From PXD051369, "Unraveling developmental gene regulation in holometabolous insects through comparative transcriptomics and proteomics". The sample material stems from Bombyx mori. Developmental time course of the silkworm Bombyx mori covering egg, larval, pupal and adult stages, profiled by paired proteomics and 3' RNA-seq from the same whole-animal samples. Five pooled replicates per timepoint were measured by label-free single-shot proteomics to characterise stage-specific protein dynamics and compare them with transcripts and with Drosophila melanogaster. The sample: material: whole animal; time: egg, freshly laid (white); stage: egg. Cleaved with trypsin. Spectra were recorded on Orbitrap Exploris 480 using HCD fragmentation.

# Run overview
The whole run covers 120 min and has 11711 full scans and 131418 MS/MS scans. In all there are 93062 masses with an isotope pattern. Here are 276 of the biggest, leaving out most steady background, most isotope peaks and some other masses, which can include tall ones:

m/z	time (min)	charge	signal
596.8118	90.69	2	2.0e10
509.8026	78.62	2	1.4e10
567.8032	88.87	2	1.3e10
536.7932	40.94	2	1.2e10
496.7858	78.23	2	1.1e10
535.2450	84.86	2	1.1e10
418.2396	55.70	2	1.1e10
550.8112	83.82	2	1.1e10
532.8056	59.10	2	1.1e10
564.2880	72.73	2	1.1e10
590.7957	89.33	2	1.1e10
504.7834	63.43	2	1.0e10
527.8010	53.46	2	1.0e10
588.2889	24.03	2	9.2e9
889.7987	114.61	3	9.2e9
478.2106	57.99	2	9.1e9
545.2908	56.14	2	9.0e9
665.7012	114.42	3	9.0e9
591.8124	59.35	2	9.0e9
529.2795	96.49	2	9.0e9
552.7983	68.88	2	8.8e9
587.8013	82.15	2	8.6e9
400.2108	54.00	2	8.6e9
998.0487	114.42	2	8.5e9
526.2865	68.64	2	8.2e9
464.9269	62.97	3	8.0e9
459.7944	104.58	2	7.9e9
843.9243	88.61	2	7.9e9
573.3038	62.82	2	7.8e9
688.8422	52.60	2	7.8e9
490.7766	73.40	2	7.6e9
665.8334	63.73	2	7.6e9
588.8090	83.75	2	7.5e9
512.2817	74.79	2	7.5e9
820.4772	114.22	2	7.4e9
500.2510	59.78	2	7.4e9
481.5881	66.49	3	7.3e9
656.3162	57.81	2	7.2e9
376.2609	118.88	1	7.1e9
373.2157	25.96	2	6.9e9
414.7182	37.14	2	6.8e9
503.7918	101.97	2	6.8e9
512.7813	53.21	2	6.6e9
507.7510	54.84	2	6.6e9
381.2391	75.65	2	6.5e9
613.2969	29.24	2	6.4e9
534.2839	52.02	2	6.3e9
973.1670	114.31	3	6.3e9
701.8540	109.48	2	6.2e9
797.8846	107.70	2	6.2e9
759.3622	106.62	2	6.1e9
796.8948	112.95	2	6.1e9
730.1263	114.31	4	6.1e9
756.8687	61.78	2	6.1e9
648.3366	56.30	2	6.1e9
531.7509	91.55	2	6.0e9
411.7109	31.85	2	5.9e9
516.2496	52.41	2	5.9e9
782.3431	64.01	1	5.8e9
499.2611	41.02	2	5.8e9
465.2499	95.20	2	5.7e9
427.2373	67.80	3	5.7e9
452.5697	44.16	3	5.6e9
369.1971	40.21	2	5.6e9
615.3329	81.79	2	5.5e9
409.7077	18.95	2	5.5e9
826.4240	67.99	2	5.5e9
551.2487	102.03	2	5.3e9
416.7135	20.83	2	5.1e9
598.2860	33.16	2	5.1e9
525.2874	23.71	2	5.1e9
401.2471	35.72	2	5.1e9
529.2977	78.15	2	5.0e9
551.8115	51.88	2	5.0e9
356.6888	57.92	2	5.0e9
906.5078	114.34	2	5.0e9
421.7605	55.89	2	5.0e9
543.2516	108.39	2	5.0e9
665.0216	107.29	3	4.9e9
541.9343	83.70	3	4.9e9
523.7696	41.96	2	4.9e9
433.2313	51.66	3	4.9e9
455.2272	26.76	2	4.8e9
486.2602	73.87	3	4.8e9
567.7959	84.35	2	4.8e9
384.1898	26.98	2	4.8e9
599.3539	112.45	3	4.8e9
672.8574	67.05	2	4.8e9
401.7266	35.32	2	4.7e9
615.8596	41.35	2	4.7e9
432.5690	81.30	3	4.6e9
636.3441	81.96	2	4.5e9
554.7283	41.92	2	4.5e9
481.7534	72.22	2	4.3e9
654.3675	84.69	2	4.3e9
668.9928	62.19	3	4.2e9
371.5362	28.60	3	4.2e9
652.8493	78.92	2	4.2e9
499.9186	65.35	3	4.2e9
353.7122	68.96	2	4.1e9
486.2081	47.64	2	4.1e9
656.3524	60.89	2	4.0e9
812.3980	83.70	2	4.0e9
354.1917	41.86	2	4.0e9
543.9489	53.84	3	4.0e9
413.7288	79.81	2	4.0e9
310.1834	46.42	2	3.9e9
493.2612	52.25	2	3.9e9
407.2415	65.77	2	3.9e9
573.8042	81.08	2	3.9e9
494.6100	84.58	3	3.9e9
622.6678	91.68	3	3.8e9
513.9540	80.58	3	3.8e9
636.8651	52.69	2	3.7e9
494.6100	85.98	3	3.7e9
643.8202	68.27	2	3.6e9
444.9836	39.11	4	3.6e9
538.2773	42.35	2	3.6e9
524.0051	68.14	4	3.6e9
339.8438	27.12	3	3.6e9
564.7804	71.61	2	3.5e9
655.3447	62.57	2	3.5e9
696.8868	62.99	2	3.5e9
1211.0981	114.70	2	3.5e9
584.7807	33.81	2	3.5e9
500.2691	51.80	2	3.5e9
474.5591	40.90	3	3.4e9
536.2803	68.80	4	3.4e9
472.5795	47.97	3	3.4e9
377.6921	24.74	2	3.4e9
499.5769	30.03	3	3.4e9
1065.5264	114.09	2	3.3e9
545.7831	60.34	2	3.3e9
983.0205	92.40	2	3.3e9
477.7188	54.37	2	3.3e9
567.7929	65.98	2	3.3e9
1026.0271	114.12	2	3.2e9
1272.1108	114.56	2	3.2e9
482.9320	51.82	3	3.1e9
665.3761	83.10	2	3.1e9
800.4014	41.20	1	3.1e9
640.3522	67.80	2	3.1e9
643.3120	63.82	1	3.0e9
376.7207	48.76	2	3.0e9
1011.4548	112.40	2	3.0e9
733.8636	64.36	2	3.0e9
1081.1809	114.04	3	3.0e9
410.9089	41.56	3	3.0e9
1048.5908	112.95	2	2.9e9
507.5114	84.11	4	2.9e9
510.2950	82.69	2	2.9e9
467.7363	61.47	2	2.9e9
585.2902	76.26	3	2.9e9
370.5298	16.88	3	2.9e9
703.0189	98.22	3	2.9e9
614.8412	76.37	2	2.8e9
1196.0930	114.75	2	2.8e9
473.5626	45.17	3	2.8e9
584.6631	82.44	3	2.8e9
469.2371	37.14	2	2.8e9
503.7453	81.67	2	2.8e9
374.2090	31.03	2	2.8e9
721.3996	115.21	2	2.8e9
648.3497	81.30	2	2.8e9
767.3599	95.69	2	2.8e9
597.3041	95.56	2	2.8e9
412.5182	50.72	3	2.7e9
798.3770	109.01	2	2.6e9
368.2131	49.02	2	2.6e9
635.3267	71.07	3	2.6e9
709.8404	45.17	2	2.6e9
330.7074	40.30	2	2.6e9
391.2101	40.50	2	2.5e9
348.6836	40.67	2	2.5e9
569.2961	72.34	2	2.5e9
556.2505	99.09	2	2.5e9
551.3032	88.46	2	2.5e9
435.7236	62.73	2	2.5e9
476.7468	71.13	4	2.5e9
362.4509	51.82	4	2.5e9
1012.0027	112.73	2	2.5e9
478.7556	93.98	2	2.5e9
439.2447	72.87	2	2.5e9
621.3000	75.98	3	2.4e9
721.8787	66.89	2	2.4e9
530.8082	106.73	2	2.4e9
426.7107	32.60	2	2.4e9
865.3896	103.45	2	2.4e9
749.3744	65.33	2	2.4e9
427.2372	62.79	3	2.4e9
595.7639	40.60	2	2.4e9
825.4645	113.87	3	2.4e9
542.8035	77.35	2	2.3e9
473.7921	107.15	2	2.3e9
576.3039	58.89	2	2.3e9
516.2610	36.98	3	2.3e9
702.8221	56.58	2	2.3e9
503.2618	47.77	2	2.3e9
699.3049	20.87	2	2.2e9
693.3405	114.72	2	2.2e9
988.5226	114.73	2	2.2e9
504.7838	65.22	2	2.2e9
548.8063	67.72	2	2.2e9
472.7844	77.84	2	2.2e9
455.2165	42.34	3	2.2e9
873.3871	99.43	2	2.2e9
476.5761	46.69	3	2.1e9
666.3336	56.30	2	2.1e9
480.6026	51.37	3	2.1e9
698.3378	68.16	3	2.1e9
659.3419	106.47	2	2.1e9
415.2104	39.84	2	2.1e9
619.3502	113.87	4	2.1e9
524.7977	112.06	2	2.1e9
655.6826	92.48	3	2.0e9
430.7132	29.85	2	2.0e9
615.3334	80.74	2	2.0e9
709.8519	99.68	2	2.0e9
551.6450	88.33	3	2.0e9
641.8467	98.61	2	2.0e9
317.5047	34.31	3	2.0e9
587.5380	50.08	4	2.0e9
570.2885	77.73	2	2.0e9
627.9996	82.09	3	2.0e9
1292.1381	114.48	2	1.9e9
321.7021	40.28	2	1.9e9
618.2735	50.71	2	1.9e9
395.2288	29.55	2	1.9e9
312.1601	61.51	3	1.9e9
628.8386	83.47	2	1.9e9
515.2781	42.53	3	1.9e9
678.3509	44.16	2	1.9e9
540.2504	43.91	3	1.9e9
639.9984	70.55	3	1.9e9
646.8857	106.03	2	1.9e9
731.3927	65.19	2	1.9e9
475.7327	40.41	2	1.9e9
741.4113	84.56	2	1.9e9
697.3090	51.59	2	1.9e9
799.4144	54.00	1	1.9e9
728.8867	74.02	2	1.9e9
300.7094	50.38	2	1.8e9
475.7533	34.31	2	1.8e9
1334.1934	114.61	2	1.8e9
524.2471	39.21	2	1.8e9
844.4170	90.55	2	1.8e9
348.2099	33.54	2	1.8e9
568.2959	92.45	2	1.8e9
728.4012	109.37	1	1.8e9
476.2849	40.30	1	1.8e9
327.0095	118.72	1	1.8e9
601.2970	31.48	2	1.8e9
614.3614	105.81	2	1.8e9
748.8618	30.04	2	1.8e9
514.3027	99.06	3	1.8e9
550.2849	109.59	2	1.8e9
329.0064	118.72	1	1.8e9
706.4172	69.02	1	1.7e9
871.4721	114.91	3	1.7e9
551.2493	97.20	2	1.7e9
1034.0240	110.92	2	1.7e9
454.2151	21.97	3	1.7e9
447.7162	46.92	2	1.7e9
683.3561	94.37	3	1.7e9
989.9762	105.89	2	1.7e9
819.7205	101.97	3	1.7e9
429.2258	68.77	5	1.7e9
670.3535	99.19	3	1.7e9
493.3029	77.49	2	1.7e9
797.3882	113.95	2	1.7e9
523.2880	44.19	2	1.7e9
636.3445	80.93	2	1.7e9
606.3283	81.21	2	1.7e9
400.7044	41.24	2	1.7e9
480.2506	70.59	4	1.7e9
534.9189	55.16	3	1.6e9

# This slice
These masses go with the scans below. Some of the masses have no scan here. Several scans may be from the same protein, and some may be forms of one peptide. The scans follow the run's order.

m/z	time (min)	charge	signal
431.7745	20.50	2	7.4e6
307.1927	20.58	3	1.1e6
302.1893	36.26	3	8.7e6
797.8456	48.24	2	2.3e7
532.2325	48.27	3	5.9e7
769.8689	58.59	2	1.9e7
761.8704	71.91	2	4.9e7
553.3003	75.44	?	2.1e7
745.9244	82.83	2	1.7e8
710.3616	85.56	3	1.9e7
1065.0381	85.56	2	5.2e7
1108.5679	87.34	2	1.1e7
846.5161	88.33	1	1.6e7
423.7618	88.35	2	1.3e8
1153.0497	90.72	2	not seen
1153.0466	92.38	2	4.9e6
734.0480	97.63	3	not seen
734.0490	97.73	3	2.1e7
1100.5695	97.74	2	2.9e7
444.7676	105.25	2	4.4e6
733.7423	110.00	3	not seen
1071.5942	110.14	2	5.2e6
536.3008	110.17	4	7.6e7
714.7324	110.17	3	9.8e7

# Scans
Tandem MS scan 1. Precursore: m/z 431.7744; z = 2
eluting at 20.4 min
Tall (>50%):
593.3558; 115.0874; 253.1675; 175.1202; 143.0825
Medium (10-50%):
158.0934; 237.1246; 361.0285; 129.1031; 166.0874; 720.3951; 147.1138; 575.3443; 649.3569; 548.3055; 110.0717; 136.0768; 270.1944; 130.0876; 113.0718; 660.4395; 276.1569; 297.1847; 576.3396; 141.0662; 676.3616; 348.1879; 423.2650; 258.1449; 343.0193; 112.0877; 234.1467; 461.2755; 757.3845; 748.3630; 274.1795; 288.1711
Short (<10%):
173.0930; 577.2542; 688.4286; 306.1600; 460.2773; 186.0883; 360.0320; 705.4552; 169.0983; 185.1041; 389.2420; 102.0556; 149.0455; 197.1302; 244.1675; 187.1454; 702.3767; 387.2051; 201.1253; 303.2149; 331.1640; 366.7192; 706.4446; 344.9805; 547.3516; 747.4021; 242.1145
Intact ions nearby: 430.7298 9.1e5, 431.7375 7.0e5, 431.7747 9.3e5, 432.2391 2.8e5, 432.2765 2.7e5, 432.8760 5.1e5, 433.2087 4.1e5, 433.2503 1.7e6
Ions assigned:
- 175.12: y1 +R
- 593.36: y5
- 297.18: y5++
- 270.19: b2 +LR
- 575.34: b5 +PAH
- 688.43: b6 +I
- 158.09: y1-NH3
- 366.72: y6-NH3++
- 253.17: b2-NH3
- 547.35: a5
- 660.44: a6
- 423.27: precursor-NH3++
- 306.16: int PAH
- 110.07: immonium H
- 112.09: immonium R-NH3
Potential peptides:
1) LRPAHIR 50%
Protein: Gephyrin (BmGphn, A0A2Z6BY24), if the peptide is right

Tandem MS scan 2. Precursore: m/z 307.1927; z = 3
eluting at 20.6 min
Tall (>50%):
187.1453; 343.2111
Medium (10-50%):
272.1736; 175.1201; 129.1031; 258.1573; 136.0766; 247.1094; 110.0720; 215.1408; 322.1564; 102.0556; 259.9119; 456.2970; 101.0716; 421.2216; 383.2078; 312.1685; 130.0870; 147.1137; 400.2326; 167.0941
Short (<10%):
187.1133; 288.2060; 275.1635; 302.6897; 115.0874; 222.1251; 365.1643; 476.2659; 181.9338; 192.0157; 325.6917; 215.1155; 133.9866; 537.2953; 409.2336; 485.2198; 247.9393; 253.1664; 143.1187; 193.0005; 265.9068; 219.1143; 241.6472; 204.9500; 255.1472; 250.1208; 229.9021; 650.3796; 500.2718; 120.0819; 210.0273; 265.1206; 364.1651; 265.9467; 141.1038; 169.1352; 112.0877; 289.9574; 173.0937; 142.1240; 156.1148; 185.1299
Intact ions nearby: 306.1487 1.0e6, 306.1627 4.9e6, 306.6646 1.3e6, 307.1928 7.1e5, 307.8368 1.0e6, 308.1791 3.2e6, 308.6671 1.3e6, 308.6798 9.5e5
Ions assigned:
- 175.12: y1 +R
- 288.21: y2 +I
- 241.65: y3++ +H(cam)
- 650.38: y5 +PA
- 325.69: y5++
- 253.17: b2-NH3
- 110.07: immonium H
- 112.09: immonium R-NH3
Potential peptides:
1) LRPAH(cam)IR 40%
Protein: Gephyrin (BmGphn, A0A2Z6BY24), if the peptide is right

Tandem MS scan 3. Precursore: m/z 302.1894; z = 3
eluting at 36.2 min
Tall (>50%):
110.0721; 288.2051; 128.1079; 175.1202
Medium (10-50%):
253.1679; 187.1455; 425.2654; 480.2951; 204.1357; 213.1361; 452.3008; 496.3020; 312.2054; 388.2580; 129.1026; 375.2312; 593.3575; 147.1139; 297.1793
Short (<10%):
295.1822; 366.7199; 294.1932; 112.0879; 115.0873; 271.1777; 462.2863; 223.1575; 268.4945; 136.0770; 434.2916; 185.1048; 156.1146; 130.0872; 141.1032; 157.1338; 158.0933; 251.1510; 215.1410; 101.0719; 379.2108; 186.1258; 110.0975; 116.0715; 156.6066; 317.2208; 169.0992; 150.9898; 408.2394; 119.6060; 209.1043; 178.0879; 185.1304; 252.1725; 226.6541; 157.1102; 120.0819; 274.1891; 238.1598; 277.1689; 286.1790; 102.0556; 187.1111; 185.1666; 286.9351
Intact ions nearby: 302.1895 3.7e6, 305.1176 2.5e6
Ions assigned:
- 175.12: y1 +R
- 288.21: y2 +I
- 425.27: y3 +H
- 213.14: y3++
- 496.30: y4 +A
- 593.36: y5 +P
- 297.18: y5++
- 375.23: y6++ +R
- 312.21: b2 +(ac)-LR
- 156.61: b2++
- 480.30: b4 +PA
- 157.11: y1-H2O
- 158.09: y1-NH3
- 271.18: y2-NH3
- 408.24: y3-NH3
- 366.72: y6-NH3++
- 294.19: b2-H2O
- 295.18: b2-NH3
- 462.29: b4-H2O
- 128.11: a1
- 452.30: a4
- 141.10: int PA-CO
- 169.10: int PA
- 209.10: int AH
- 223.16: int HI-CO
- 251.15: int HI
- 110.07: immonium H
- 112.09: immonium R-NH3
Potential peptides:
1) (ac)-LRPAHIR 85%
Protein: Gephyrin (BmGphn, A0A2Z6BY24)

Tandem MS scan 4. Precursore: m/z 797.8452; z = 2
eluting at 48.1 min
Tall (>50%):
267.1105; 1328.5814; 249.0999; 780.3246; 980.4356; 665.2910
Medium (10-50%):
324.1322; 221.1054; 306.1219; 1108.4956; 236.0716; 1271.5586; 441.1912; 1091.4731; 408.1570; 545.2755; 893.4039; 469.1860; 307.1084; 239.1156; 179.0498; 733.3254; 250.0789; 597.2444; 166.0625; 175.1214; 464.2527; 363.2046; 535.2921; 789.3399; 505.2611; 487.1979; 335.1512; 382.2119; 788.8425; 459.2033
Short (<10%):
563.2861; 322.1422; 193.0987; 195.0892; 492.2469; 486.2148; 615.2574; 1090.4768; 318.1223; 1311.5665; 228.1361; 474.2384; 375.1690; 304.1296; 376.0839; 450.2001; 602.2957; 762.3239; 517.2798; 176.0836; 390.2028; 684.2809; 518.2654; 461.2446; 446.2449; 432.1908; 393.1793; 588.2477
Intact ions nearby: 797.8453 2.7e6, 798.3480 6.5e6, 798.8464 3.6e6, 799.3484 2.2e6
Ions assigned:
- 175.12: y1 +R
- 335.15: y2 +C(cam)
- 505.26: y4 +GI
- 665.29: y5 +C(cam)
- 780.32: y6 +D
- 893.40: y7 +I
- 980.44: y8 +S
- 1108.50: y9 +Q
- 1271.56: y10 +Y
- 1328.58: y11 +G
- 733.33: y12++ +H
- 267.11: b2 +EH
- 324.13: b3 +G
- 487.20: b4 +Y
- 615.26: b5 +Q
- 318.12: y2-NH3
- 1090.48: y9-H2O
- 1091.47: y9-NH3
- 1311.57: y11-NH3
- 249.10: b2-H2O
- 306.12: b3-H2O
- 469.19: b4-H2O
- 597.24: b5-H2O
- 684.28: b6-H2O
- 239.12: a2
- 459.20: a4
- 788.84: precursor-H2O++
- 789.34: precursor-NH3++
- 195.09: int HG
- 486.21: int HGYQ
- 492.25: int YQSI
Potential peptides:
1) EHGYQSIDC(cam)GIC(cam)R 99%
Protein: Gephyrin (BmGphn, A0A2Z6BY24)

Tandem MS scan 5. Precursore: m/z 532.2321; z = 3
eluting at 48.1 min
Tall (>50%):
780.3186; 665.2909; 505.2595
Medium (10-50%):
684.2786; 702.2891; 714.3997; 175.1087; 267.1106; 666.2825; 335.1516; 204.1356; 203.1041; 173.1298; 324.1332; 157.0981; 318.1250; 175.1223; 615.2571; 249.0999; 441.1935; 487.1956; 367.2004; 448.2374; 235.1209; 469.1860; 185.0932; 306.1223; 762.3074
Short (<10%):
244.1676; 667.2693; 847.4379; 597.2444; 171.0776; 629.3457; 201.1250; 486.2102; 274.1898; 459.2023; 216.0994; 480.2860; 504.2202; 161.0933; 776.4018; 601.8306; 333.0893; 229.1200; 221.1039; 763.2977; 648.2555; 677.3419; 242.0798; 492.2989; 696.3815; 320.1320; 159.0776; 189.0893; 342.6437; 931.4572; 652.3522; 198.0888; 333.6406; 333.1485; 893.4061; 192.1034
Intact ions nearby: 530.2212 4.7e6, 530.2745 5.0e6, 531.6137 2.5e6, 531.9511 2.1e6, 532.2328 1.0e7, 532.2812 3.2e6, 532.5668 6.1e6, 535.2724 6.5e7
Same neutral mass as scan 4, at another charge and at about the same time. Recurring here: that scan's b4, b5, y1, y2, y4, y5, y6 and y7.
Ions assigned:
- 175.12: y1 +R
- 335.15: y2 +C(cam)
- 448.24: y3 +I
- 505.26: y4 +G
- 665.29: y5 +C(cam)
- 333.15: y5++
- 780.32: y6 +D
- 893.41: y7 +I
- 267.11: b2 +EH
- 324.13: b3 +G
- 487.20: b4 +Y
- 615.26: b5 +Q
- 702.29: b6 +S
- 318.13: y2-NH3
- 762.31: y6-H2O
- 763.30: y6-NH3
- 249.10: b2-H2O
- 306.12: b3-H2O
- 469.19: b4-H2O
- 597.24: b5-H2O
- 684.28: b6-H2O
- 342.64: b6-H2O++
- 459.20: a4
- 173.13: int SI-CO
- 198.09: int QS-H2O
- 201.13: int SI
- 216.10: int QS
- 229.12: int ID
- 333.09: int DC(cam)G
- 486.21: int HGYQ
Potential peptides:
1) EHGYQSIDC(cam)GIC(cam)R 99%
Protein: Gephyrin (BmGphn, A0A2Z6BY24)

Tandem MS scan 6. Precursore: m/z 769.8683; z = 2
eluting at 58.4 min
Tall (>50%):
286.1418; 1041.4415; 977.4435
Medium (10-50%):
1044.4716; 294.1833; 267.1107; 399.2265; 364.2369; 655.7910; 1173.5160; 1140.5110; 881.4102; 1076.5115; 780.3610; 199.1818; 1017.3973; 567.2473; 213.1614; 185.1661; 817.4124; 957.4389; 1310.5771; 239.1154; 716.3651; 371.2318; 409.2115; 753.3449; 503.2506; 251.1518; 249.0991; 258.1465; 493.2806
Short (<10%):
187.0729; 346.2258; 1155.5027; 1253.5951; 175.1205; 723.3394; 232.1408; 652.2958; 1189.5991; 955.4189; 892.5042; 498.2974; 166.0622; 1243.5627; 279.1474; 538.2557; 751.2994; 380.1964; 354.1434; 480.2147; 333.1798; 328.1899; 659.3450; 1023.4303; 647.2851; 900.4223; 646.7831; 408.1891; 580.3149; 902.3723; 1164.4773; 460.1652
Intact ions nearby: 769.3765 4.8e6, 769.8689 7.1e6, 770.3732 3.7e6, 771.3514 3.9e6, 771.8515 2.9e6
Ions assigned:
- 333.18: y3 +GEK
- 480.21: y4 +M(ox)
- 567.25: y5 +S
- 723.34: y7 +GV
- 780.36: y8 +G
- 881.41: y9 +T
- 1041.44: y10 +C(cam)
- 1140.51: y11 +V
- 1253.60: y12 +L
- 187.07: b2 +AD
- 286.14: b3 +V
- 399.23: b4 +L
- 498.30: b5 +V
- 503.25: y5-CH4SO
- 659.35: y7-CH4SO
- 716.37: y8-CH4SO
- 817.41: y9-CH4SO
- 977.44: y10-CH4SO
- 1023.43: y10-H2O
- 1076.51: y11-CH4SO
- 1189.60: y12-CH4SO
- 258.15: a3
- 371.23: a4
- 328.19: int DVL
Potential peptides:
1) ADVLVC(cam)TGGVSM(ox)GEK 99%
Protein: Gephyrin (BmGphn, A0A2Z6BY24)
Looks chimeric with: IIHESGFTNEDFK (2+), giving y2 294.18, b3 364.24, y3 409.21, b4 493.28, y4 538.26, b5 580.31, y5 652.30, y6 753.34, y7 900.42, y8 957.44, y9 1044.47, y10 1173.52, b11 1243.56, y11 1310.58

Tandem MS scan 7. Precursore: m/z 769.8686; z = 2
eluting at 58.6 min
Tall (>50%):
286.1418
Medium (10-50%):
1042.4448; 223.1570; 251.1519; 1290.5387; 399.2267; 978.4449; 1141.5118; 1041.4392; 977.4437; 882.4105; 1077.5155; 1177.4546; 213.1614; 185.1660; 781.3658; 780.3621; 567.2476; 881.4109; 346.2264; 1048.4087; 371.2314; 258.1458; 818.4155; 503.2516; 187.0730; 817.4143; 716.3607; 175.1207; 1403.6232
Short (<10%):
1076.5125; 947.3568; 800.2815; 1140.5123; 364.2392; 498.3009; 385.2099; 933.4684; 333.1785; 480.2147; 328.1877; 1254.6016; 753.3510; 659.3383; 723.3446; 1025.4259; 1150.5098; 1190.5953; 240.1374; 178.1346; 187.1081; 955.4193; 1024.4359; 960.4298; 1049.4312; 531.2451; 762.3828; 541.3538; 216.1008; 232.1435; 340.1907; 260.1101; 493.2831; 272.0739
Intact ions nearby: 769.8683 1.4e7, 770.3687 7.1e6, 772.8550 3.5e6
The same precursor as scan 6 and at about the same time. Recurring here: that scan's y3, y4, y5, y7, y8, y9, y10 and y11.
Ions assigned:
- 333.18: y3 +GEK
- 480.21: y4 +M(ox)
- 567.25: y5 +S
- 723.34: y7 +GV
- 780.36: y8 +G
- 881.41: y9 +T
- 1041.44: y10 +C(cam)
- 1140.51: y11 +V
- 187.07: b2 +AD
- 286.14: b3 +V
- 399.23: b4 +L
- 498.30: b5 +V
- 503.25: y5-CH4SO
- 659.34: y7-CH4SO
- 716.36: y8-CH4SO
- 817.41: y9-CH4SO
- 977.44: y10-CH4SO
- 1076.51: y11-CH4SO
- 258.15: a3
- 371.23: a4
- 216.10: int TGG
- 328.19: int DVL
- 781.37: y8 isotope
Potential peptides:
1) ADVLVC(cam)TGGVSM(ox)GEK 99%
Protein: Gephyrin (BmGphn, A0A2Z6BY24)

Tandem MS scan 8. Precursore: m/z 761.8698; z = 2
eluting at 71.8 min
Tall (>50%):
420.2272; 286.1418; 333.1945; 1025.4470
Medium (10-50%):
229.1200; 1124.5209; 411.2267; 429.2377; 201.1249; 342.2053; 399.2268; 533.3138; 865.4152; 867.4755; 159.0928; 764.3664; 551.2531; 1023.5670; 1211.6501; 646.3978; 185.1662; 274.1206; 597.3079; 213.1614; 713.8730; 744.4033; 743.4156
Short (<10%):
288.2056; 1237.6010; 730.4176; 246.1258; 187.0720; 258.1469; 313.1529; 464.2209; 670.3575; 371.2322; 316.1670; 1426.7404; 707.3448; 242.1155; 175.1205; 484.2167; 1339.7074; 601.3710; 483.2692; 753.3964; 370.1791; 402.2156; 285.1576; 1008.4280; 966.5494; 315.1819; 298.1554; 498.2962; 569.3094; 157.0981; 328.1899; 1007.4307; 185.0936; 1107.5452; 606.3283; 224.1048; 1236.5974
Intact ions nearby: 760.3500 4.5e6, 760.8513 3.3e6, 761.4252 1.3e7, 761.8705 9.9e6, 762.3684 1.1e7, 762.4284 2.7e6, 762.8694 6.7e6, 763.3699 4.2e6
Compared with scan 6, the neutral mass is about 16.00 Da lighter. Recurring here: that scan's b2, b3, b4 and b5. Shifted by that mass: scan 6's y4 to 464.22, y5 to 551.25, y7 to 707.34, y8 to 764.37, y9 to 865.42.
Ions assigned:
- 464.22: y4
- 551.25: y5 +S
- 707.34: y7 +GV
- 764.37: y8 +G
- 865.42: y9 +T
- 1025.45: y10 +C(cam)
- 1124.52: y11 +V
- 1237.60: y12 +L
- 187.07: b2 +AD
- 286.14: b3 +V
- 399.23: b4 +L
- 498.30: b5 +V
- 1007.43: y10-H2O
- 1008.43: y10-NH3
- 258.15: a3
- 371.23: a4
- 328.19: int DVL
Potential peptides:
1) ADVLVC(cam)TGGVSMGEK 99%
Protein: Gephyrin (BmGphn, A0A2Z6BY24)

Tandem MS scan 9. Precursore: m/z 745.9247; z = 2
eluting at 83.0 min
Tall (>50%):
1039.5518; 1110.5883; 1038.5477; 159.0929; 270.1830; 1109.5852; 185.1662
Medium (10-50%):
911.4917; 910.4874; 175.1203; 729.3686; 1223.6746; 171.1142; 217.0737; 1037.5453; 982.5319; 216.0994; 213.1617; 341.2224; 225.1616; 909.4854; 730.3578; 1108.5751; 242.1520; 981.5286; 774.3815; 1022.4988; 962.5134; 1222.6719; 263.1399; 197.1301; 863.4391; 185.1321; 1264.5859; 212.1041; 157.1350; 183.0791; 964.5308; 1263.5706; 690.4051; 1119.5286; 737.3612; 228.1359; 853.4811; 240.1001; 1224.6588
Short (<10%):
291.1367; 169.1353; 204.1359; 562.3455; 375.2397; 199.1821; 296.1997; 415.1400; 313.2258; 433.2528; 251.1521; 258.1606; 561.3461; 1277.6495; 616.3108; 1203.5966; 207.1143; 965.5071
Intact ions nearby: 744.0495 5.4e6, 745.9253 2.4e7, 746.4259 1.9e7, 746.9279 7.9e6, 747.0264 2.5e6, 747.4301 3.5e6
Ions assigned:
- 175.12: y1 +R
- 375.24: y3 +TV
- 909.49: y8
- 1037.55: y10 +GA
- 1108.58: y11 +A
- 171.11: b2 +IG
- 270.18: b3 +V
- 962.51: y9-H2O
Potential peptides:
1) IGVLAGAGYQSVTVR 99%
Protein: Gephyrin (BmGphn, A0A2Z6BY24)

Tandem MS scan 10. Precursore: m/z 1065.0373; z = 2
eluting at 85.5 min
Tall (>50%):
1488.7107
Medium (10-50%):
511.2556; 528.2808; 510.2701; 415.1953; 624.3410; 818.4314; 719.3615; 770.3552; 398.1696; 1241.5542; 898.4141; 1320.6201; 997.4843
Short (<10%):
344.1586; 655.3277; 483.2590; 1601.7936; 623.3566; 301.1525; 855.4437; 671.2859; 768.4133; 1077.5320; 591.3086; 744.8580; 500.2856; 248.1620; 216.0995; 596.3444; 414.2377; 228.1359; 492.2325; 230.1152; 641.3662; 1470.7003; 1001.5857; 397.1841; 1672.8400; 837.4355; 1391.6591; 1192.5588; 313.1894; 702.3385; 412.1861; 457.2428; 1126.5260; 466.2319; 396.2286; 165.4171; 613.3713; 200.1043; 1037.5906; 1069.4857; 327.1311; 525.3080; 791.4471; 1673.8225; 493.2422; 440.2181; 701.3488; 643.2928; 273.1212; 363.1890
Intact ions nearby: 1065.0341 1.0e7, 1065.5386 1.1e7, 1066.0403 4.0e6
Ions assigned:
- 248.16: y2 +TK
- 363.19: y3 +D
- 492.23: y4 +E
- 719.36: y6 +QV
- 818.43: y7 +V
- 1077.53: y9 +C(cam)V
- 1192.56: y10 +D
- 1320.62: y12 +GA
- 1391.66: y13 +A
- 1488.71: y14 +P
- 744.86: y14++
- 1601.79: y15 +L
- 1672.84: y16 +A
- 228.14: b2 +IN
- 457.24: b5 +TGA
- 528.28: b6 +A
- 641.37: b7 +L
- 701.35: y6-H2O
- 702.34: y6-NH3
- 1470.70: y14-H2O
- 440.22: b5-NH3
- 510.27: b6-H2O
- 511.26: b6-NH3
- 623.36: b7-H2O
- 624.34: b7-NH3
- 791.45: b9-H2O
- 500.29: a6
- 613.37: a7
- 200.10: int GAA
- 216.10: int NT
- 230.12: int TGA
- 273.12: int NTG
- 301.15: int TGAA
- 313.19: int GAAL
- 344.16: int NTGA
- 412.19: int PAGAD
Potential peptides:
1) INTGAALPAGADC(cam)VVQVEDTK 99%
Protein: Gephyrin (BmGphn, A0A2Z6BY24)

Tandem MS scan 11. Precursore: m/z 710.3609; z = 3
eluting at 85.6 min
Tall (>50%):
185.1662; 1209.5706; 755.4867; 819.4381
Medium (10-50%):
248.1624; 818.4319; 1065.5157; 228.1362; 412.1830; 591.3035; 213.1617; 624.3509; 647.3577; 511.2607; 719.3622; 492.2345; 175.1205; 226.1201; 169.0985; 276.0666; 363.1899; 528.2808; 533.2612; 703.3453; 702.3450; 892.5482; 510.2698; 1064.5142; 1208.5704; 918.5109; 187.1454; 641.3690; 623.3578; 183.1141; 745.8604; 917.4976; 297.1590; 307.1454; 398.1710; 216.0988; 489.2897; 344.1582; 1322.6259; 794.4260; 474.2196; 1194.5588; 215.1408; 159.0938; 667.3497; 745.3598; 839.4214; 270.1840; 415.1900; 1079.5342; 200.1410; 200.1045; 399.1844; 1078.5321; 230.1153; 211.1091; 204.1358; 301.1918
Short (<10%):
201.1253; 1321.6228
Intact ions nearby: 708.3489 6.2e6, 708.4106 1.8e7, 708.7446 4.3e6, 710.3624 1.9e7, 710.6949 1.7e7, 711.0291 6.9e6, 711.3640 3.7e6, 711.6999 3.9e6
Same neutral mass as scan 10, at another charge and at about the same time. Shared peaks include that scan's b2, b6, b7, y2, y3, y4, y6 and y7.
Ions assigned:
- 248.16: y2 +TK
- 363.19: y3 +D
- 492.23: y4 +E
- 591.30: y5 +V
- 719.36: y6 +Q
- 818.43: y7 +V
- 917.50: y8 +V
- 228.14: b2 +IN
- 528.28: b6
- 641.37: b7 +L
- 474.22: y4-H2O
- 211.11: b2-NH3
- 510.27: b6-H2O
- 623.36: b7-H2O
- 1194.56: b13-H2O
- 200.14: a2
- 301.19: a3
- 200.10: int GAA
- 226.12: int PAG
- 230.12: int TGA
- 297.16: int PAGA
- 344.16: int NTGA
- 412.18: int PAGAD
Potential peptides:
1) INTGAALPAGADC(cam)VVQVEDTK 99%
Protein: Gephyrin (BmGphn, A0A2Z6BY24)

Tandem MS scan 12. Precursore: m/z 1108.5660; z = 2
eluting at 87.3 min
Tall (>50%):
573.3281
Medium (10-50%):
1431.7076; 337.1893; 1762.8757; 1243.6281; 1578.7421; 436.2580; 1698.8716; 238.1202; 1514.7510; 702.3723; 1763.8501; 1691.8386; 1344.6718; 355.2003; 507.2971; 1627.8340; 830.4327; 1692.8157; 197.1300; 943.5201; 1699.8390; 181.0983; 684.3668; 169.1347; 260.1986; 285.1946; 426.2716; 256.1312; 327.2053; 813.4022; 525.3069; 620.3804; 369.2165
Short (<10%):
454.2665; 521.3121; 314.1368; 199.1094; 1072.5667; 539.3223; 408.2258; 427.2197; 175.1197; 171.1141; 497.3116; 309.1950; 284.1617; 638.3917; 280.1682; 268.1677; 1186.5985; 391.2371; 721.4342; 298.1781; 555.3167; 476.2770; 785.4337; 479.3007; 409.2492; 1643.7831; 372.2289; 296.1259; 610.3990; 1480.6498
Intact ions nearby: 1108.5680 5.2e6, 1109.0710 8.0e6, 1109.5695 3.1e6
Ions assigned:
- 260.20: y2 +LK
- 476.28: y4 +SE
- 573.33: y5 +P
- 702.37: y6 +E
- 830.43: y7 +Q
- 943.52: y8 +L
- 1072.57: y9 +E
- 1186.60: y10 +N
- 1243.63: y11 +G
- 1344.67: y12 +T
- 1431.71: y13 +S
- 1578.74: y14 +M(ox)
- 1691.84: y15 +L
- 1762.88: y16 +A
- 355.20: b4
- 454.27: b5 +V
- 525.31: b6 +A
- 638.39: b7 +L
- 785.43: b8 +M(ox)
- 1514.75: b15
- 555.32: y5-H2O
- 684.37: y6-H2O
- 813.40: y7-NH3
- 1627.83: y15-CH4SO
- 1698.87: y16-CH4SO
- 337.19: b4-H2O
- 436.26: b5-H2O
- 507.30: b6-H2O
- 620.38: b7-H2O
- 721.43: b8-CH4SO
- 327.21: a4
- 426.27: a5
- 497.31: a6
- 610.40: a7
- 171.11: int VA
- 181.10: int PT-H2O
- 199.11: int PT
- 238.12: int GPT-H2O
- 256.13: int GPT
- 280.17: int PTV-H2O
- 296.13: int EPS-H2O
- 298.18: int PTV
- 314.14: int EPS
- 369.22: int PTVA
- 427.22: int PSEL
Potential peptides:
1) VGPTVALM(ox)STGNELQEPSELK 99%
Protein: Gephyrin (BmGphn, A0A2Z6BY24)

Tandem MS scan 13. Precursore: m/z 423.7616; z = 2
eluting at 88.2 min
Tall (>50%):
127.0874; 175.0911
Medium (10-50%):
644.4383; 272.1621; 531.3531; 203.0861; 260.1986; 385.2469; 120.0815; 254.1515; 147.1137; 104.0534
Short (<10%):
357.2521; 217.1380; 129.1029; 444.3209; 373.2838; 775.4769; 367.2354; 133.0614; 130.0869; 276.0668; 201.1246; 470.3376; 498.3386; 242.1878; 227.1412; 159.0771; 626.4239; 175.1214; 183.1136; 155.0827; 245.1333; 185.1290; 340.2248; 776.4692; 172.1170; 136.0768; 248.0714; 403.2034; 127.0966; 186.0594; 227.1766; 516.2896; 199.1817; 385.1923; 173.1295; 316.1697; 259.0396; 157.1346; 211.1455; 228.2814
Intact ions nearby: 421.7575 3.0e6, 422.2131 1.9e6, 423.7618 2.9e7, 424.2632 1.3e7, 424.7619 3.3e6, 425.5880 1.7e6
Ions assigned:
- 147.11: y1 +K
- 260.20: y2 +L
- 373.28: y3 +L
- 444.32: y4 +A
- 531.35: y5 +S
- 644.44: y6 +L
- 775.48: y7 +M
- 203.09: b2 +AM
- 316.17: b3 +L
- 403.20: b4 +S
- 129.10: y1-H2O
- 130.09: y1-NH3
- 242.19: y2-H2O
- 626.42: y6-H2O
- 385.19: b4-H2O
- 175.09: a2
- 157.13: int AL-CO
- 159.08: int SA
- 173.13: int LS-CO
- 183.11: int LS-H2O
- 185.13: int AL
- 199.18: int LL-CO
- 201.12: int LS
- 217.14: int ML-CO
- 227.18: int LL
- 245.13: int ML
- 254.15: int LSA-H2O
- 272.16: int LSA
- 385.25: int LSAL
- 104.05: immonium M
Potential peptides:
1) AMLSALLK 99%
Protein: Gephyrin (BmGphn, A0A2Z6BY24)

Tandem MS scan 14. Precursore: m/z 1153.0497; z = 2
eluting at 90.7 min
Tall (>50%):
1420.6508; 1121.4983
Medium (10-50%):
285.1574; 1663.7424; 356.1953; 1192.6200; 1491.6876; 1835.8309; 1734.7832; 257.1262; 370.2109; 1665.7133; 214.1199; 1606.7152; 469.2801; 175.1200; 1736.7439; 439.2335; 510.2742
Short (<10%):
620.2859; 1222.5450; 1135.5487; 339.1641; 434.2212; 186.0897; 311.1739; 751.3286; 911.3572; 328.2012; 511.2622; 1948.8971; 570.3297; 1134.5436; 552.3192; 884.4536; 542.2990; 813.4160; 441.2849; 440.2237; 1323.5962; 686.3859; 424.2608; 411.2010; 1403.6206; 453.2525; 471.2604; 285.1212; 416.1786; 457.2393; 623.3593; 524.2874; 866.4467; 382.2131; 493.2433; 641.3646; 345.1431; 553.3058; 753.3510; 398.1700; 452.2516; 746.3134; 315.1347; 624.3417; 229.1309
Ions assigned:
- 175.12: y1 +R
- 434.22: y3 +C(cam)V
- 620.29: y5 +GE
- 751.33: y6 +M
- 911.36: y7 +C(cam)
- 1121.50: y9 +PL
- 1222.55: y10 +T
- 1323.60: y11 +T
- 1420.65: y12 +P
- 1491.69: y13 +A
- 1606.72: y14 +D
- 1663.74: y15 +G
- 1734.78: y16 +A
- 1835.83: y17 +T
- 1948.90: y18 +I
- 214.12: b2 +VN
- 285.16: b3 +A
- 356.20: b4 +A
- 469.28: b5 +I
- 570.33: b6 +T
- 641.36: b7 +A
- 813.42: b9 +GD
- 884.45: b10 +A
- 1403.62: y12-NH3
- 452.25: b5-NH3
- 552.32: b6-H2O
- 553.31: b6-NH3
- 623.36: b7-H2O
- 624.34: b7-NH3
- 866.45: b10-H2O
- 328.20: a4
- 441.28: a5
- 186.09: int NA
- 257.13: int NAA
- 315.13: int AGDA
- 345.14: int TAGD
- 370.21: int NAAI
Potential peptides:
1) VNAAITAGDAPTTPLC(cam)MGEC(cam)VR selected as M+1 99%
Protein: Gephyrin (BmGphn, A0A2Z6BY24)

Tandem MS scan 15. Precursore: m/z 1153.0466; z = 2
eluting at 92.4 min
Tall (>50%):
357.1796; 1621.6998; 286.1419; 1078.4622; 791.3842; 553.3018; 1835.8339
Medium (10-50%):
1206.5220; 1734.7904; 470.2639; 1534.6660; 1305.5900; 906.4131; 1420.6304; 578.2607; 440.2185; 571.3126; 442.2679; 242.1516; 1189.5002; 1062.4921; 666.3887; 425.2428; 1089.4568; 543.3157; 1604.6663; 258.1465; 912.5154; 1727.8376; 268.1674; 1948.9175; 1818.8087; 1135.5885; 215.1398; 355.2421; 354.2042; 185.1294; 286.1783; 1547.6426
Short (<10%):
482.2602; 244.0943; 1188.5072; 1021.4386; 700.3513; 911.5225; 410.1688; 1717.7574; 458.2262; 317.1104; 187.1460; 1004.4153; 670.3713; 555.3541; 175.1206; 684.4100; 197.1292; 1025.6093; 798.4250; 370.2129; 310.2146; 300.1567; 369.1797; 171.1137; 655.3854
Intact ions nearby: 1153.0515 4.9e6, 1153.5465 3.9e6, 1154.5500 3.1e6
Ions assigned:
- 175.12: y1 +R
- 1734.79: y16
- 1835.83: y17 +T
- 1948.92: y18 +I
- 286.14: b3 +VN(deam)A
- 357.18: b4 +A
- 470.26: b5 +I
- 571.31: b6 +T
- 1305.59: y11-H2O
- 1717.76: y16-NH3
- 1818.81: y17-NH3
- 553.30: b6-H2O
- 258.15: a3
- 442.27: a5
- 543.32: a6
- 244.09: int AGD
- 268.17: int AIT-H2O
- 286.18: int AIT
- 300.16: int PTT
Potential peptides:
1) VN(deam)AAITAGDAPTTPLC(cam)MGEC(cam)VR 80%
Protein: Gephyrin (BmGphn, A0A2Z6BY24), if the peptide is right

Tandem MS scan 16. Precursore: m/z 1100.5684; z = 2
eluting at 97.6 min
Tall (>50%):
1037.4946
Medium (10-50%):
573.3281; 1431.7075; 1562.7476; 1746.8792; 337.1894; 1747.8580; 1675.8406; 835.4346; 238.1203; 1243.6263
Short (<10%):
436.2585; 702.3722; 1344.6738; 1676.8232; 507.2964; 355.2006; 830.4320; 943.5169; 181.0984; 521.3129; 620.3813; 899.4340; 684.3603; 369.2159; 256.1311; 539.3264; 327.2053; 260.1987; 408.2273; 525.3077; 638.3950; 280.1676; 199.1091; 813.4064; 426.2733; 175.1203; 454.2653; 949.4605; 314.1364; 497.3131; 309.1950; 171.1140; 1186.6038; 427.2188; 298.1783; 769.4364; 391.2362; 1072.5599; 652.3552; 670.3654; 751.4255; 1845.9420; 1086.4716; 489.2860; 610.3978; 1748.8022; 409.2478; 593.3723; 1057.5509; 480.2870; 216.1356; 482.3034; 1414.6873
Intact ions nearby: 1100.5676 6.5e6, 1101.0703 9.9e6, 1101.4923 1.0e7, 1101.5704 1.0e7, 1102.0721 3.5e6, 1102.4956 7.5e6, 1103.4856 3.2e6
Against scan 12, this peptide measures about 16.00 Da lighter. The peaks in common include that scan's y6, y7, y8, y9, y10, y11, y12 and y13. Moved by the same mass: that scan's b8 to 769.44, y14 to 1562.75, y15 to 1675.84, y16 to 1746.88.
Ions assigned:
- 260.20: y2 +LK
- 573.33: y5 +PSE
- 702.37: y6 +E
- 830.43: y7 +Q
- 943.52: y8 +L
- 1072.56: y9 +E
- 1186.60: y10 +N
- 1243.63: y11 +G
- 1344.67: y12 +T
- 1431.71: y13 +S
- 1562.75: y14 +M
- 1675.84: y15 +L
- 1746.88: y16 +A
- 1845.94: y17 +V
- 355.20: b4
- 454.27: b5 +V
- 525.31: b6 +A
- 638.40: b7 +L
- 769.44: b8 +M
- 684.36: y6-H2O
- 813.41: y7-NH3
- 1414.69: y13-NH3
- 337.19: b4-H2O
- 436.26: b5-H2O
- 507.30: b6-H2O
- 620.38: b7-H2O
- 751.43: b8-H2O
- 327.21: a4
- 426.27: a5
- 497.31: a6
- 610.40: a7
- 171.11: int VA
- 181.10: int PT-H2O
- 199.11: int PT
- 238.12: int GPT-H2O
- 256.13: int GPT
- 280.17: int PTV-H2O
- 298.18: int PTV
- 314.14: int EPS
- 369.22: int PTVA
- 427.22: int PSEL
- 482.30: int PTVAL
Potential peptides:
1) VGPTVALMSTGNELQEPSELK 99%
Protein: Gephyrin (BmGphn, A0A2Z6BY24)

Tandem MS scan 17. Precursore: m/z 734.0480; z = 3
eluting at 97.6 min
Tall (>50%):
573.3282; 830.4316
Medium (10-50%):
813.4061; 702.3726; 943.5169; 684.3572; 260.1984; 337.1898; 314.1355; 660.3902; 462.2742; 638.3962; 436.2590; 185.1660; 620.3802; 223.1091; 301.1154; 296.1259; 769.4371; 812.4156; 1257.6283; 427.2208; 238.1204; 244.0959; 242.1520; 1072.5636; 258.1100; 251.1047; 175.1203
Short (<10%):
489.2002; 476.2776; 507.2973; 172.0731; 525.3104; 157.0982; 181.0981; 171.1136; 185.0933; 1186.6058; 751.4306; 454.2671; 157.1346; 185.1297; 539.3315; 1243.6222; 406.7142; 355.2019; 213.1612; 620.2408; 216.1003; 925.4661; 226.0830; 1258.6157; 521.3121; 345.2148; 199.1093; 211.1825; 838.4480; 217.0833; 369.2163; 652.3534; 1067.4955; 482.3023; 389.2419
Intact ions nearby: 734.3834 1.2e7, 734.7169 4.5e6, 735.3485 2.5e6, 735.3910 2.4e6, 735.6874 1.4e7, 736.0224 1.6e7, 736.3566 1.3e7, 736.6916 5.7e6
The same neutral mass as scan 16, in a different charge state and at about the same time. Recurring here: scan 16's y2, y5, y6, y7, y8, y9, y10 and y11.
Ions assigned:
- 260.20: y2 +LK
- 389.24: y3 +E
- 476.28: y4 +S
- 573.33: y5 +P
- 702.37: y6 +E
- 830.43: y7 +Q
- 943.52: y8 +L
- 1072.56: y9 +E
- 1186.61: y10 +N
- 1243.62: y11 +G
- 157.10: b2 +VG
- 355.20: b4 +PT
- 454.27: b5 +V
- 525.31: b6 +A
- 638.40: b7 +L
- 769.44: b8 +M
- 1257.63: b13
- 684.36: y6-H2O
- 812.42: y7-H2O
- 813.41: y7-NH3
- 406.71: y7-H2O++
- 337.19: b4-H2O
- 436.26: b5-H2O
- 507.30: b6-H2O
- 620.38: b7-H2O
- 751.43: b8-H2O
- 838.45: b9-H2O
- 157.13: int AL-CO
- 171.11: int VA
- 172.07: int GN
- 181.10: int PT-H2O
- 185.09: int PS
- 185.13: int AL
- 199.11: int PT
- 216.10: int NE-CO
- 217.08: int SE
- 226.08: int NE-H2O
- 242.15: int LQ
- 244.10: int NE
- 258.11: int QE
- 296.13: int EPS-H2O
- 301.12: int GNE
- 314.14: int EPS
- 369.22: int PTVA
- 427.22: int PSEL
- 482.30: int PTVAL
Potential peptides:
1) VGPTVALMSTGNELQEPSELK 99%
Protein: Gephyrin (BmGphn, A0A2Z6BY24)

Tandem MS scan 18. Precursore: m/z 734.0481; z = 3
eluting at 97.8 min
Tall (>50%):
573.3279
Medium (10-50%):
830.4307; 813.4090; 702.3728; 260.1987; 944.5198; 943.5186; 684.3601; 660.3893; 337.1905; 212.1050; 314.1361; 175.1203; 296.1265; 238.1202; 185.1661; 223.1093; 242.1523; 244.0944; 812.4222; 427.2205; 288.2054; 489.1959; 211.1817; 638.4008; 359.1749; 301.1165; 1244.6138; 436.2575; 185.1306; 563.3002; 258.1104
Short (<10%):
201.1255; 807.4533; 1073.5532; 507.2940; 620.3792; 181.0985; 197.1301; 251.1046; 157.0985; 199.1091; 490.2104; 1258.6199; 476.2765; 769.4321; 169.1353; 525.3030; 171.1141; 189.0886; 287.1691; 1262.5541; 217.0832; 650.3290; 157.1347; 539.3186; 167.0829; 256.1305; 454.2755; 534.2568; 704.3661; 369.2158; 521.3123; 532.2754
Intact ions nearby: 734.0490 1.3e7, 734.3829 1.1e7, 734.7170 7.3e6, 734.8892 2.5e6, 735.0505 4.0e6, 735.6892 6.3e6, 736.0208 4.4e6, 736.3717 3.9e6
Same neutral mass as scan 16, in a different charge state and at about the same time. Shared peaks include scan 16's b5, b6, b8, y2, y5, y6, y7 and y8.
Ions assigned:
- 260.20: y2 +LK
- 476.28: y4 +SE
- 573.33: y5 +P
- 287.17: y5++
- 702.37: y6 +E
- 830.43: y7 +Q
- 943.52: y8 +L
- 157.10: b2 +VG
- 454.28: b5 +PTV
- 525.30: b6 +A
- 769.43: b8 +LM
- 684.36: y6-H2O
- 812.42: y7-H2O
- 813.41: y7-NH3
- 337.19: b4-H2O
- 436.26: b5-H2O
- 507.29: b6-H2O
- 620.38: b7-H2O
- 157.13: int AL-CO
- 171.11: int VA
- 181.10: int PT-H2O
- 185.13: int AL
- 189.09: int ST
- 199.11: int PT
- 201.13: int TV
- 217.08: int SE
- 238.12: int GPT-H2O
- 242.15: int LQ
- 244.09: int NE
- 256.13: int GPT
- 258.11: int QE
- 296.13: int EPS-H2O
- 301.12: int GNE
- 314.14: int EPS
- 369.22: int PTVA
- 427.22: int PSEL
- 944.52: y8 isotope
Potential peptides:
1) VGPTVALMSTGNELQEPSELK 90%
Protein: Gephyrin (BmGphn, A0A2Z6BY24)

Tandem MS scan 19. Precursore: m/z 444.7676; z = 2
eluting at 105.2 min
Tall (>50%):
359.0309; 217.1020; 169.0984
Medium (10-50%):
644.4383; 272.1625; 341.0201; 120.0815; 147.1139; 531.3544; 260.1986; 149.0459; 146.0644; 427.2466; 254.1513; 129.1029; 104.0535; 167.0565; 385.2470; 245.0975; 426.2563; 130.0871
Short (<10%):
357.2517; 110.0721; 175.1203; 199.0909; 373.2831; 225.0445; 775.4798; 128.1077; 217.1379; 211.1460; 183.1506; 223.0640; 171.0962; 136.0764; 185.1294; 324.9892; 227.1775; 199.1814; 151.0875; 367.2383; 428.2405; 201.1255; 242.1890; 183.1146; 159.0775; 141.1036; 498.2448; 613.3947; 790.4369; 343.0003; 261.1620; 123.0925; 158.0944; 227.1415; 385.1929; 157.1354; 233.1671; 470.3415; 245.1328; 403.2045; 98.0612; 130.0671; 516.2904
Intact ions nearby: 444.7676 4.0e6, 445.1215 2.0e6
Compared with scan 13, the neutral mass is about 42.01 Da heavier. Recurring here: scan 13's y1, y2, y3, y5 and y6. Moved by the same mass: that scan's b2 to 245.10.
Ions assigned:
- 147.11: y1 +K
- 260.20: y2 +L
- 373.28: y3 +L
- 531.35: y5 +SA
- 644.44: y6 +L
- 98.06: b1 +(+26)-A
- 245.10: b2 +M(ox)
- 129.10: y1-H2O
- 130.09: y1-NH3
- 242.19: y2-H2O
- 498.24: b5-H2O
- 217.10: a2
- 254.15: int LSA-H2O
- 272.16: int LSA
- 385.25: int LSAL
- 104.05: immonium M
Potential peptides:
1) (+26)-AM(ox)LSALLK 90%
Protein: Gephyrin (BmGphn, A0A2Z6BY24)

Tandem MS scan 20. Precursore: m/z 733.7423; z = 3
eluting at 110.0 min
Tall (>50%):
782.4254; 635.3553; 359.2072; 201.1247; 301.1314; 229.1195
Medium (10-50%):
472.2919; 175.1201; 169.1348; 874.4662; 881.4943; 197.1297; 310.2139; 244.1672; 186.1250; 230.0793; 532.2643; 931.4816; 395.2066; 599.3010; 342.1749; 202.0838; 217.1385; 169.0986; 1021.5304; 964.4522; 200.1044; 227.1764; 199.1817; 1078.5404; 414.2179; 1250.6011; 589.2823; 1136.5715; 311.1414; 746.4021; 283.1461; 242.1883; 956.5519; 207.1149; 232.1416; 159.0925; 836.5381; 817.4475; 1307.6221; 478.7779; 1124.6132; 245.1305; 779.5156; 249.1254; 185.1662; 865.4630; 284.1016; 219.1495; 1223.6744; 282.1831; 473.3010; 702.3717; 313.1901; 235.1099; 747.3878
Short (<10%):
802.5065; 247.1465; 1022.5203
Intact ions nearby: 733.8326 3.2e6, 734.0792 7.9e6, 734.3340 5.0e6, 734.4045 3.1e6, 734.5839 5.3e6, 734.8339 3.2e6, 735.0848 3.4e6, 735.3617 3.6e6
Ions assigned:
- 175.12: y1 +R
- 232.14: y2 +G
- 395.21: y3 +Y
- 532.26: y4 +H
- 746.40: y6 +TL
- 817.45: y7 +A
- 874.47: y8 +G
- 1021.53: y9 +F
- 1136.57: y10 +D
- 1250.60: y11 +N
- 229.12: b2 +DL
- 836.54: b7
- 201.12: a2
- 310.21: int PVL
- 414.22: int LHY
Potential peptides:
1) DLLK(cam)PVLLNDFGATLHYGR 45%
2) DLLKPVLLND(cam)FGATLHYGR 15%
Protein: Gephyrin (BmGphn, A0A2Z6BY24), if the peptide is right

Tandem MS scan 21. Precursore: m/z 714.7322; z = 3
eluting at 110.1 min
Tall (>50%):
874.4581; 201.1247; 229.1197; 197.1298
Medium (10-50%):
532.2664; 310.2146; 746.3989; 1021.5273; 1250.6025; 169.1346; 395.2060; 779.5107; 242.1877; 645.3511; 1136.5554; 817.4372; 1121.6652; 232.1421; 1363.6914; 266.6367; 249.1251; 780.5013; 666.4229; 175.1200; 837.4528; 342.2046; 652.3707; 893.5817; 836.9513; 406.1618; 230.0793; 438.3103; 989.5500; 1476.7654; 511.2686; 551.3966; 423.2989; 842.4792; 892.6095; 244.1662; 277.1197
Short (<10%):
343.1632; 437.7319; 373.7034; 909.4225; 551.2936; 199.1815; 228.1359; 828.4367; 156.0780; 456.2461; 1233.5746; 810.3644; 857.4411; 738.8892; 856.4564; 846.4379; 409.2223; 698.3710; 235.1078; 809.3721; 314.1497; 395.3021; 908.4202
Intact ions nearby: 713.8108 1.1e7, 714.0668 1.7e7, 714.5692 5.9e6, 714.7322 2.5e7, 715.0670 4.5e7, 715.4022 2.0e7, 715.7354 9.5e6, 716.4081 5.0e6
Ions assigned:
- 175.12: y1 +R
- 232.14: y2 +G
- 395.21: y3 +Y
- 532.27: y4 +H
- 266.64: y4++
- 645.35: y5 +L
- 746.40: y6 +T
- 373.70: y6++
- 817.44: y7 +A
- 409.22: y7++
- 874.46: y8 +G
- 437.73: y8++
- 1021.53: y9 +F
- 511.27: y9++
- 1136.56: y10 +D
- 1250.60: y11 +N
- 1363.69: y12 +L
- 1476.77: y13 +L
- 738.89: y13++
- 836.95: y15++ +PV
- 229.12: b2 +DL
- 342.20: b3 +L
- 666.42: b6 +KPV
- 779.51: b7 +L
- 1121.67: b10 +LND
- 856.46: y8-H2O
- 1233.57: y11-NH3
- 828.44: y15-NH3++
- 201.12: a2
- 169.13: int PV-CO
- 197.13: int PV
- 228.14: int LN
- 230.08: int ND
- 242.19: int LK
- 310.21: int PVL
- 343.16: int LND
- 423.30: int PVLL
- 438.31: int LKPV
- 456.25: int LLND
- 652.37: int PVLLND
- 837.45: y15++ isotope
Potential peptides:
1) DLLKPVLLNDFGATLHYGR 99%
Protein: Gephyrin (BmGphn, A0A2Z6BY24)

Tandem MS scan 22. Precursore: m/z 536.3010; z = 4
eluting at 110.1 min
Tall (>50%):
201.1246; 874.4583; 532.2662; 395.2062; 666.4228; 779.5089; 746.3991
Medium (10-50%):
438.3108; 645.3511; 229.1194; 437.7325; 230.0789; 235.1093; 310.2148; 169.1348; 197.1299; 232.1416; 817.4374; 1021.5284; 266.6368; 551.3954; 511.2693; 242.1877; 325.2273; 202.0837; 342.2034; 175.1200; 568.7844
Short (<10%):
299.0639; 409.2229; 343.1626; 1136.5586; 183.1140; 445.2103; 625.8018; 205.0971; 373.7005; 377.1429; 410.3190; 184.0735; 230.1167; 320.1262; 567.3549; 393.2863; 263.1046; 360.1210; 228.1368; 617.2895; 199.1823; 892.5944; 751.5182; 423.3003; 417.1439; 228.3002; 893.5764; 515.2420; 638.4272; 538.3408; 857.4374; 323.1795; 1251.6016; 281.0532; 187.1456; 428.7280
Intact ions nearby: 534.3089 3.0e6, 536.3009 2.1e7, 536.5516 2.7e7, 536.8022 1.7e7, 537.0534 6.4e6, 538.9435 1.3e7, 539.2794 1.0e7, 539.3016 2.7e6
Same neutral mass as scan 21, at another charge and at about the same time. Recurring here: that scan's y6++, y7, y7++, y8, y8++, y9, y9++ and y10.
Ions assigned:
- 175.12: y1 +R
- 232.14: y2 +G
- 395.21: y3 +Y
- 532.27: y4 +H
- 266.64: y4++
- 645.35: y5 +L
- 323.18: y5++
- 746.40: y6 +T
- 373.70: y6++
- 817.44: y7 +A
- 409.22: y7++
- 874.46: y8 +G
- 437.73: y8++
- 1021.53: y9 +F
- 511.27: y9++
- 1136.56: y10 +D
- 568.78: y10++
- 625.80: y11++ +N
- 229.12: b2 +DL
- 342.20: b3 +L
- 567.35: b5 +KP
- 666.42: b6 +V
- 779.51: b7 +L
- 892.59: b8 +L
- 515.24: y4-NH3
- 857.44: y8-NH3
- 428.73: y8-H2O++
- 617.29: y11-NH3++
- 201.12: a2
- 638.43: a6
- 169.13: int PV-CO
- 197.13: int PV
- 202.08: int ND-CO
- 205.10: int FG
- 228.14: int LN
- 230.08: int ND
- 230.12: int GAT
- 235.11: int DF-CO
- 242.19: int LK
- 263.10: int DF
- 310.21: int PVL
- 320.13: int DFG
- 325.23: int KPV
- 343.16: int LND
- 423.30: int PVLL
- 438.31: int LKPV
Potential peptides:
1) DLLKPVLLNDFGATLHYGR 99%
Protein: Gephyrin (BmGphn, A0A2Z6BY24)

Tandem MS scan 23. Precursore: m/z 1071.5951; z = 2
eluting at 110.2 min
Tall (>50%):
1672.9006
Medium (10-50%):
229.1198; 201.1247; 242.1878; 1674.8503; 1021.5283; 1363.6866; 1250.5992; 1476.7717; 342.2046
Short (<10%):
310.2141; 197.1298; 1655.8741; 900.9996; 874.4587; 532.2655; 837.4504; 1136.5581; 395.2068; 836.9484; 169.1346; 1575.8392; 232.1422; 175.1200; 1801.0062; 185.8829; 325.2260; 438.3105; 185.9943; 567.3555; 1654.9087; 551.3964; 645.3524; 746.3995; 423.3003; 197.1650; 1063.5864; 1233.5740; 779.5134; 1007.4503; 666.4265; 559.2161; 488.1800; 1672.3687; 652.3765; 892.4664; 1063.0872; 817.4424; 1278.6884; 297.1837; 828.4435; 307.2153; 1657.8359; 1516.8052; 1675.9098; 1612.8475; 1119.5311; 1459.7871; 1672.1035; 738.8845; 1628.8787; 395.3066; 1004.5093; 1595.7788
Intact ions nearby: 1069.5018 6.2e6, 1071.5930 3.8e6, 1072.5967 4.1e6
Same neutral mass as scan 22, at another charge and at about the same time. Recurring here: that scan's y3, y4, y5, y6, y7, y8, y9 and y10.
Ions assigned:
- 175.12: y1 +R
- 232.14: y2 +G
- 395.21: y3 +Y
- 532.27: y4 +H
- 645.35: y5 +L
- 746.40: y6 +T
- 817.44: y7 +A
- 874.46: y8 +G
- 1021.53: y9 +F
- 1136.56: y10 +D
- 1250.60: y11 +N
- 1363.69: y12 +L
- 1476.77: y13 +L
- 738.88: y13++
- 1575.84: y14 +V
- 1672.90: y15 +P
- 836.95: y15++
- 901.00: y16++ +K
- 229.12: b2 +DL
- 342.20: b3 +L
- 567.36: b5 +KP
- 666.43: b6 +V
- 779.51: b7 +L
- 1004.51: y9-NH3
- 1119.53: y10-NH3
- 1233.57: y11-NH3
- 1655.87: y15-NH3
- 828.44: y15-NH3++
- 201.12: a2
- 1063.09: precursor-NH3++
- 169.13: int PV-CO
- 197.13: int PV
- 242.19: int LK
- 310.21: int PVL
- 325.23: int KPV
- 423.30: int PVLL
- 438.31: int LKPV
- 837.45: y15++ isotope
- 1063.59: precursor-NH3++ isotope
Potential peptides:
1) DLLKPVLLNDFGATLHYGR 99%
Protein: Gephyrin (BmGphn, A0A2Z6BY24)

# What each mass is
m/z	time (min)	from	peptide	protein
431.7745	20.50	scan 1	LRPAHIR (only a guess)	BmGphn, if the peptide is right
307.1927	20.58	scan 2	LRPAH(cam)IR (only a guess)	BmGphn, if the peptide is right
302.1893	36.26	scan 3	(ac)-LRPAHIR	BmGphn
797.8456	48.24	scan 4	EHGYQSIDC(cam)GIC(cam)R	BmGphn
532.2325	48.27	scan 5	EHGYQSIDC(cam)GIC(cam)R	BmGphn
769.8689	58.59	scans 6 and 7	ADVLVC(cam)TGGVSM(ox)GEK	BmGphn
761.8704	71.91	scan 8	ADVLVC(cam)TGGVSMGEK	BmGphn
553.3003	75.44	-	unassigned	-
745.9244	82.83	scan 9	IGVLAGAGYQSVTVR	BmGphn
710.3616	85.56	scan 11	INTGAALPAGADC(cam)VVQVEDTK	BmGphn
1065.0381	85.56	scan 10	INTGAALPAGADC(cam)VVQVEDTK	BmGphn
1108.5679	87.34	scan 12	VGPTVALM(ox)STGNELQEPSELK	BmGphn
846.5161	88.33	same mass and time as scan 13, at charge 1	AMLSALLK	BmGphn
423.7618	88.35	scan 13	AMLSALLK	BmGphn
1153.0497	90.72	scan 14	VNAAITAGDAPTTPLC(cam)MGEC(cam)VR selected as M+1	BmGphn
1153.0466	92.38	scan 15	VN(deam)AAITAGDAPTTPLC(cam)MGEC(cam)VR (uncertain)	BmGphn, if the peptide is right
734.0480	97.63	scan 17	VGPTVALMSTGNELQEPSELK	BmGphn
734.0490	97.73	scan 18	VGPTVALMSTGNELQEPSELK	BmGphn
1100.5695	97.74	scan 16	VGPTVALMSTGNELQEPSELK	BmGphn
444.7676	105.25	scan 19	(+26)-AM(ox)LSALLK	BmGphn
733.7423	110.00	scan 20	DLLK(cam)PVLLNDFGATLHYGR (only a guess)	BmGphn, if the peptide is right
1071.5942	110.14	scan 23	DLLKPVLLNDFGATLHYGR	BmGphn
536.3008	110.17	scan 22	DLLKPVLLNDFGATLHYGR	BmGphn
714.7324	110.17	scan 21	DLLKPVLLNDFGATLHYGR	BmGphn

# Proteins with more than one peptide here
- Scans 3, 4, 5, 6, 7, 8, 9, 10, 11, 12, 13, 14, 16, 17, 18, 19, 21, 22 and 23: 9 peptides of Gephyrin (BmGphn, A0A2Z6BY24). These scans cover residues 264-306, 357-399, 404-424 and 441-474 of its 616 residues. Scans 1, 2, 15 and 20 may belong here too.